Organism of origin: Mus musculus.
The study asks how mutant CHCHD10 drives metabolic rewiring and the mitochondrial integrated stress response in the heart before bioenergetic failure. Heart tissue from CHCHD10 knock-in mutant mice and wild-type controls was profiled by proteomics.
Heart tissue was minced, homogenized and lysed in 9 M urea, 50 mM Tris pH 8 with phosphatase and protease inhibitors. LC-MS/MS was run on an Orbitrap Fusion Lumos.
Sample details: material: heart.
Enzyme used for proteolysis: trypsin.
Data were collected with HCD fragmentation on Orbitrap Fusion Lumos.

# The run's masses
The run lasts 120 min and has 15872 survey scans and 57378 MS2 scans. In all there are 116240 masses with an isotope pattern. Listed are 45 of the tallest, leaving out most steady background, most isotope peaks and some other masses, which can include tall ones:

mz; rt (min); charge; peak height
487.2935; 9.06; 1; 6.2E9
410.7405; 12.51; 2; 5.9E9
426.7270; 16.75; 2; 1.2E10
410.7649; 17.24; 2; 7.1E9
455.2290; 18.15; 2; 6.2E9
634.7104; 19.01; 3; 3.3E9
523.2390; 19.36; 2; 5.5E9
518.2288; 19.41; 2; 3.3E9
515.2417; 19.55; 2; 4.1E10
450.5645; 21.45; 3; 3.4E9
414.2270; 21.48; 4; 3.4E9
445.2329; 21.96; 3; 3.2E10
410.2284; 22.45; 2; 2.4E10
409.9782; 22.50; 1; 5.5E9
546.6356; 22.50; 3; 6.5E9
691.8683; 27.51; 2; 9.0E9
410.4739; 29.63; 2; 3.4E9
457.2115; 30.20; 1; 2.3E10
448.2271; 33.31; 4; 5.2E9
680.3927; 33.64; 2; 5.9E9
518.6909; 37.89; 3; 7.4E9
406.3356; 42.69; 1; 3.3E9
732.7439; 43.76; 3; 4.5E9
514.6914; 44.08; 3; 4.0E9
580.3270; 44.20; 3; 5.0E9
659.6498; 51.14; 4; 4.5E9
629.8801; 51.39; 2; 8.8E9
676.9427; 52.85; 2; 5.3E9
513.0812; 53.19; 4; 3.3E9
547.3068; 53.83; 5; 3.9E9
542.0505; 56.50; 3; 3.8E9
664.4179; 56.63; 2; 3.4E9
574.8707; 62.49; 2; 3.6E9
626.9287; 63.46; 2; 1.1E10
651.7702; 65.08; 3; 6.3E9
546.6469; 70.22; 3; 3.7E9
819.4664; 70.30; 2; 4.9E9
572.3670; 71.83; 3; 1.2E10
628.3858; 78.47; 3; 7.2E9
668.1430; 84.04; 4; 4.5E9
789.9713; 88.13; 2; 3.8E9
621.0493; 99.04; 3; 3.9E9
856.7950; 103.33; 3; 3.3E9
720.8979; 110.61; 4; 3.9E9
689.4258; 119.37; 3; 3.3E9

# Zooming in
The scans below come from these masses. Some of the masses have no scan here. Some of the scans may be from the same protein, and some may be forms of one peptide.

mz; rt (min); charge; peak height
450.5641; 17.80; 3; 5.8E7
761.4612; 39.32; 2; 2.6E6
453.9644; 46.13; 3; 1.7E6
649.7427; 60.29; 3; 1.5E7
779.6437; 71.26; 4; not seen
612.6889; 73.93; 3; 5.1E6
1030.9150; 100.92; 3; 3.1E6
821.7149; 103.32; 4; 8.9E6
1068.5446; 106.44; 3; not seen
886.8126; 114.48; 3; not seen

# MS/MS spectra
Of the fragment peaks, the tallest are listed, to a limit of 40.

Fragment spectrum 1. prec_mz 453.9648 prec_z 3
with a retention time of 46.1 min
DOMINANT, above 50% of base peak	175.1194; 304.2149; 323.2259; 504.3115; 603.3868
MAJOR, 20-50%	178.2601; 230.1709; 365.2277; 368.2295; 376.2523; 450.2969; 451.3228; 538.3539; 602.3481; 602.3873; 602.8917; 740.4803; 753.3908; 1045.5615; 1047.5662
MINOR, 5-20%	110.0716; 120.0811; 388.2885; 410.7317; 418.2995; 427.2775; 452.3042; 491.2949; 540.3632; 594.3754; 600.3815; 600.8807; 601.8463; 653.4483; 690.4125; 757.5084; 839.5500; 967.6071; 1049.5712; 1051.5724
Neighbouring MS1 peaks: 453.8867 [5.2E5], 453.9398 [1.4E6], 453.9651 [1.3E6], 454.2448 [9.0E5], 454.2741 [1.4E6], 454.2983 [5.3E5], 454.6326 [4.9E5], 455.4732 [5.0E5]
First choice: [+304.2071]-AQVSLLIRR (confident, 99%)
From: Prohibitin-2 (Phb2, O35129)
Peak labels: 175.1194 y1, 504.3115 b2, 376.2523 b1, 740.4803 y6-NH3, 690.4125 b4, 540.3632 y4-NH3, 967.6071 y8-NH3, 839.5500 y7-NH3, 757.5084 y6, 427.2775 y3-NH3, 653.4483 y5-NH3

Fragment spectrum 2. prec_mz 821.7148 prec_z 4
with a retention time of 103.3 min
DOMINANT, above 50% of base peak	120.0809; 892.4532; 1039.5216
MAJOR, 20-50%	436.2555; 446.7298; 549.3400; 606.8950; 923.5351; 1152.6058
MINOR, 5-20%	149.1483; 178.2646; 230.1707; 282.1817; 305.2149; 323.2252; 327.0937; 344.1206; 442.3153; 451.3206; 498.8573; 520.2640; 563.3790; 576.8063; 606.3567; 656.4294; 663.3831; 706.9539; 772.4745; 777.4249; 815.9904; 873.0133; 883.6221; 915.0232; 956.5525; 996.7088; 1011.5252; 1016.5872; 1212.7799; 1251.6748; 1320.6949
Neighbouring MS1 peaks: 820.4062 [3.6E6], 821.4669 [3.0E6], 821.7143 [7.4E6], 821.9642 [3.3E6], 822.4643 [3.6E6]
First choice: [+304.2071]-MLGGNDFLVSVTNSMTVSELK[+304.2071]K[+304.2071] with an M+1 precursor (confident, 99%)
From: Ubiquitin-like protein ISG15 (Isg15, Q64339)
Peak labels: 892.4532 b6, 1039.5216 b7, 120.0809 imm F, 549.3400 b2, 1152.6058 b8, 606.8950 y5²⁺, 436.2555 b1, 923.5351 y11²⁺, 451.3206 y1, 706.9539 y7²⁺, 656.4294 y6²⁺, 1016.5872 y13²⁺, 772.4745 y8²⁺, 1212.7799 y5, 815.9904 y9²⁺, 1251.6748 b9, 606.3567 b3, 663.3831 b4, 305.2149 intact tag, 873.0133 y10²⁺, 563.3790 y4²⁺, 498.8573 y3²⁺, 777.4249 b5, 442.3153 y2²⁺, 915.0232 y11-NH3²⁺, 1320.6949 b10-H2O, 1011.5252 a7, 344.1206 internal GGND, 883.6221 y2, 996.7088 y3

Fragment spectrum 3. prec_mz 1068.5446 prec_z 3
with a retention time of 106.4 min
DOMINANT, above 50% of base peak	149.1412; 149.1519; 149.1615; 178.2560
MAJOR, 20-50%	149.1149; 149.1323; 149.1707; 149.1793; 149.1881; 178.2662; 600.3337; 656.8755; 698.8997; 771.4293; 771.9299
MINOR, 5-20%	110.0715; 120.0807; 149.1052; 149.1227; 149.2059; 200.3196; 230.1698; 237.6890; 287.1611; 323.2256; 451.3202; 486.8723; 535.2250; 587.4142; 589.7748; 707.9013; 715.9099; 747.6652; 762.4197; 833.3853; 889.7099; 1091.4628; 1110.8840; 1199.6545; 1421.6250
First choice: no peptide assigned

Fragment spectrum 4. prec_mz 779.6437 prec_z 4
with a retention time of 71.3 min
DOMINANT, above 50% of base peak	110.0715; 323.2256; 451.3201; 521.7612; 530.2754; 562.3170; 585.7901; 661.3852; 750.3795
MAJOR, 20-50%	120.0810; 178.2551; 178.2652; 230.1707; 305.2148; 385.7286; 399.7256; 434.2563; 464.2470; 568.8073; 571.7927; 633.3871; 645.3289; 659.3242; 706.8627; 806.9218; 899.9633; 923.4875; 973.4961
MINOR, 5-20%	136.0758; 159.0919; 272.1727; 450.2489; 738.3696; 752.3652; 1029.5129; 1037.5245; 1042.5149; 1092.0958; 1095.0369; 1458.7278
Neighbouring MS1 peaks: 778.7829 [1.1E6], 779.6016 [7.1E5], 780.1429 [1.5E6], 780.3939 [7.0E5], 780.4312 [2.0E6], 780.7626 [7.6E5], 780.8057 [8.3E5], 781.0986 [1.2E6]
First choice: [+304.2071]-EQVHEDQFWLSFEGRPMEDK[+304.2071] (confident, 99%)
From: Ubiquitin-like protein ISG15 (Isg15, Q64339)
Peak labels: 661.3852 b3, 585.7901 b7²⁺, 521.7612 b6²⁺, 110.0715 imm H, 562.3170 b2, 451.3201 y1, 750.3795 y10²⁺, 659.3242 b8²⁺, 899.9633 y12²⁺, 806.9218 y11²⁺, 464.2470 b5²⁺, 399.7256 b4²⁺, 923.4875 y5, 305.2148 intact tag, 973.4961 y13²⁺, 633.3871 a3, 568.8073 y7²⁺, 120.0810 imm F, 434.2563 b1, 706.8627 y9²⁺, 1095.0369 y15²⁺, 1037.5245 y14²⁺, 159.0919 imm W, 1042.5149 b6, 752.3652 b9²⁺

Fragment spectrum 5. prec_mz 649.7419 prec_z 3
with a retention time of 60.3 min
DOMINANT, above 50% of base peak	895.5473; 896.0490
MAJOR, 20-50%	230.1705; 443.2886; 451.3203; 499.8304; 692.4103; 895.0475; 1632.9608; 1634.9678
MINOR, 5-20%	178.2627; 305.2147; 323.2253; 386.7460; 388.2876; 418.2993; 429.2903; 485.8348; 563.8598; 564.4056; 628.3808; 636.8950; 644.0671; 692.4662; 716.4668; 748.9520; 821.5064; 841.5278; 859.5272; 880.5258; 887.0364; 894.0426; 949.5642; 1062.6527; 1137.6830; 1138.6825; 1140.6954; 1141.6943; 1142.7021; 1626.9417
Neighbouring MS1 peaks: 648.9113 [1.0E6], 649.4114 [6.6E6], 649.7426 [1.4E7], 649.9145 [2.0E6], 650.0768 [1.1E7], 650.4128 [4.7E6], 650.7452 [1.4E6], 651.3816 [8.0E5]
First choice: [+304.2071]-K[+304.2071]LFEEQLK[+304.2071] (confident, 98%)
From: Tyrosine-protein phosphatase non-receptor type 23 (Ptpn23, Q6PB44)
Peak labels: 451.3203 y1, 692.4103 b6²⁺, 628.3808 b5²⁺, 564.4056 y2, 305.2147 intact tag, 821.5064 y4, 563.8598 b4²⁺, 692.4662 y3, 748.9520 b7²⁺, 644.0671 precursor-NH3³⁺

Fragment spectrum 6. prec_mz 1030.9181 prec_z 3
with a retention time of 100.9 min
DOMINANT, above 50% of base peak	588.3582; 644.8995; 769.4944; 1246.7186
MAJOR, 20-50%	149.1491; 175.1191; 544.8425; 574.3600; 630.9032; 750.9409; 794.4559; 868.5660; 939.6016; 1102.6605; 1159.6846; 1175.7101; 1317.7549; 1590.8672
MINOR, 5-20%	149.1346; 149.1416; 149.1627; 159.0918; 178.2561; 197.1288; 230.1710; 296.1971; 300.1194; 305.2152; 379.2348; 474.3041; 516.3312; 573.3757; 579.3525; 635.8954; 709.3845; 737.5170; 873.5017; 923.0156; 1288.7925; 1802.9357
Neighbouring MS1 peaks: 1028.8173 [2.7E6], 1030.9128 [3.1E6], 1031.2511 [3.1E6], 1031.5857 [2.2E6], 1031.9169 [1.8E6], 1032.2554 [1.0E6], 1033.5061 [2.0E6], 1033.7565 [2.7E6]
First choice: [+304.2071]-K[+304.2071]FFGSLPDSWASGYAVPVVTVVR (confident, 99%)
From: Protein HTATIP2 (Htatip2, Q9Z2G9)
Peak labels: 769.4944 y7, 1246.7186 y12, 588.3582 b5²⁺, 644.8995 b6²⁺, 1317.7549 y13, 1159.6846 y11, 750.9409 b8²⁺, 939.6016 y9, 794.4559 b9²⁺, 175.1191 y1, 1175.7101 b5, 1590.8672 y15, 868.5660 y8, 544.8425 b4²⁺, 1102.6605 y10, 1288.7925 b6, 300.1194 internal PDS, 296.1971 internal VPV, 1802.9357 y17, 737.5170 b1, 197.1288 internal VP, 635.8954 b6-H2O²⁺, 573.3757 y5, 516.3312 b3²⁺, 159.0918 imm W, 579.3525 b5-H2O²⁺, 923.0156 b11²⁺, 474.3041 y4, 305.2152 intact tag

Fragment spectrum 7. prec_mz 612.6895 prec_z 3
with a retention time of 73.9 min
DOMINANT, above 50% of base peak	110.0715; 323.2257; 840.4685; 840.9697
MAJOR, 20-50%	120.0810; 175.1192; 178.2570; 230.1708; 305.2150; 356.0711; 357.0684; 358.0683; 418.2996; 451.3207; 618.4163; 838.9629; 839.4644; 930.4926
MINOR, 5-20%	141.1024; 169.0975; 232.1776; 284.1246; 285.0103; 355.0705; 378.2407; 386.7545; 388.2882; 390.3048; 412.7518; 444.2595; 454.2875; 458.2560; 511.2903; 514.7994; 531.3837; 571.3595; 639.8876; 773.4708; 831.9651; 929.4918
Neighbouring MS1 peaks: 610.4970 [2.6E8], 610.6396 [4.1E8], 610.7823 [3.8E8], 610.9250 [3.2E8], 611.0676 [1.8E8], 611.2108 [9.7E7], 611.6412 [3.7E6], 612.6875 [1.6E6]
First choice: [+304.2071]-LSVFRPGVLLC[+57.0215]DR (probable, 90%)
From: Protein HTATIP2 (Htatip2, Q9Z2G9)
Peak labels: 175.1192 y1, 120.0810 imm F, 418.2996 b1, 305.2150 intact tag, 929.4918 y8, 390.3048 a1, 454.2875 b5²⁺

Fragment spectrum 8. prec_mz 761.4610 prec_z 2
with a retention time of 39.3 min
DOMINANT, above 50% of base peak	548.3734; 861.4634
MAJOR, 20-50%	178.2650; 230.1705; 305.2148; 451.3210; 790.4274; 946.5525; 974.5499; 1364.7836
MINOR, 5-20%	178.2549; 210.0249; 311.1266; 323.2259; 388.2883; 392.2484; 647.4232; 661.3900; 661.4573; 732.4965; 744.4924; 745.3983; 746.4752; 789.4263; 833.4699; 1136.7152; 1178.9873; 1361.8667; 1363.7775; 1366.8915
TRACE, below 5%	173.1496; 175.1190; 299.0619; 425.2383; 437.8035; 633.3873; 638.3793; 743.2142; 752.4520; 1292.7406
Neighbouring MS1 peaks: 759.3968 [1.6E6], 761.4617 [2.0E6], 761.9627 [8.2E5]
First choice: [+42.0106]-ADK[+304.2071]EALPK[+304.2071] (confident, 99%)
From: Protein HTATIP2 (Htatip2, Q9Z2G9)
Peak labels: 548.3734 y2, 861.4634 b5, 974.5499 b6, 451.3210 y1, 790.4274 b4, 305.2148 intact tag, 946.5525 a6, 647.4232 y6²⁺, 661.4573 y3, 833.4699 a5, 746.4752 internal K[+304.2071]EAL, 661.3900 b3, 732.4965 y4, 752.4520 precursor-H2O²⁺, 633.3873 a3

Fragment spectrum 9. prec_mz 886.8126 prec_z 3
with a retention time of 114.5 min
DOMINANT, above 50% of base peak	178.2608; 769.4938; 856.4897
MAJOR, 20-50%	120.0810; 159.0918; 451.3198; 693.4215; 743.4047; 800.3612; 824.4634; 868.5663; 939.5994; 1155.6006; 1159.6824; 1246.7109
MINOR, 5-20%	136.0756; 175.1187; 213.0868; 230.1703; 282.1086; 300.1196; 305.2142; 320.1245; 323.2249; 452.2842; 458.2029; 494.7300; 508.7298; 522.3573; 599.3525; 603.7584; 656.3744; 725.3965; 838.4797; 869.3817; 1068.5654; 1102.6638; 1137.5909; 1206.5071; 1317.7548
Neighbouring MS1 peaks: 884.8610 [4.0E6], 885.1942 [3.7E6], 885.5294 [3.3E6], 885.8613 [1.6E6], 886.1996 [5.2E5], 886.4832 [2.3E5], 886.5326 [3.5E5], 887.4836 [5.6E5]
Against scan 6, this peptide measures about 432.32 Da lighter. Recurring here: that scan's y1, y7, y8, y9, y10, y11, y12 and y13. Moved by the same mass: scan 6's b5 to 743.4047 (b4 here), b6 to 856.4897 (b5 here).
First choice: [+304.2071]-FFGSLPDSWASGYAVPVVTVVR (confident, 99%)
From: Protein HTATIP2 (Htatip2, Q9Z2G9)
Peak labels: 856.4897 b5, 769.4938 y7, 159.0918 imm W, 743.4047 b4, 939.5994 y9, 1246.7109 y12, 120.0810 imm F, 1159.6824 y11, 868.5663 y8, 1155.6006 b8, 452.2842 b1, 175.1187 y1, 300.1196 internal PDS, 305.2142 intact tag, 213.0868 internal PD, 1102.6638 y10, 1317.7548 y13, 282.1086 internal PDS-H2O, 725.3965 b4-H2O, 838.4797 b5-H2O, 656.3744 b3, 136.0756 imm Y, 1068.5654 b7, 599.3525 b2, 1137.5909 b8-H2O

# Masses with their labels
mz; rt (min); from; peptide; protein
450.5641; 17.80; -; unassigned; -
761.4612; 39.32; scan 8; [+42.0106]-ADK[+304.2071]EALPK[+304.2071]; Htatip2
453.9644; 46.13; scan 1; [+304.2071]-AQVSLLIRR; Phb2
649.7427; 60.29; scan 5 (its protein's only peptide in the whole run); [+304.2071]-K[+304.2071]LFEEQLK[+304.2071]; Ptpn23 (rests on one peptide)
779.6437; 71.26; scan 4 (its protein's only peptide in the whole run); [+304.2071]-EQVHEDQFWLSFEGRPMEDK[+304.2071]; Isg15 (rests on one peptide)
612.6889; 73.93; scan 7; [+304.2071]-LSVFRPGVLLC[+57.0215]DR; Htatip2
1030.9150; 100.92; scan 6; [+304.2071]-K[+304.2071]FFGSLPDSWASGYAVPVVTVVR; Htatip2
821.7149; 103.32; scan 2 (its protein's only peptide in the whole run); [+304.2071]-MLGGNDFLVSVTNSMTVSELK[+304.2071]K[+304.2071] with an M+1 precursor; Isg15 (rests on one peptide)
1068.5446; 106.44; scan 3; unassigned; -
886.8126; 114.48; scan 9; [+304.2071]-FFGSLPDSWASGYAVPVVTVVR; Htatip2

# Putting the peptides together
- Scans 2 and 4: 2 peptides of Ubiquitin-like protein ISG15 (Isg15, Q64339). These scans cover residues 9-30 and 113-132 of its 161 residues.
- Scans 6, 7, 8 and 9: 4 peptides of Protein HTATIP2 (Htatip2, Q9Z2G9). These scans cover residues 2-9, 162-174 and 186-208 of its 242 residues.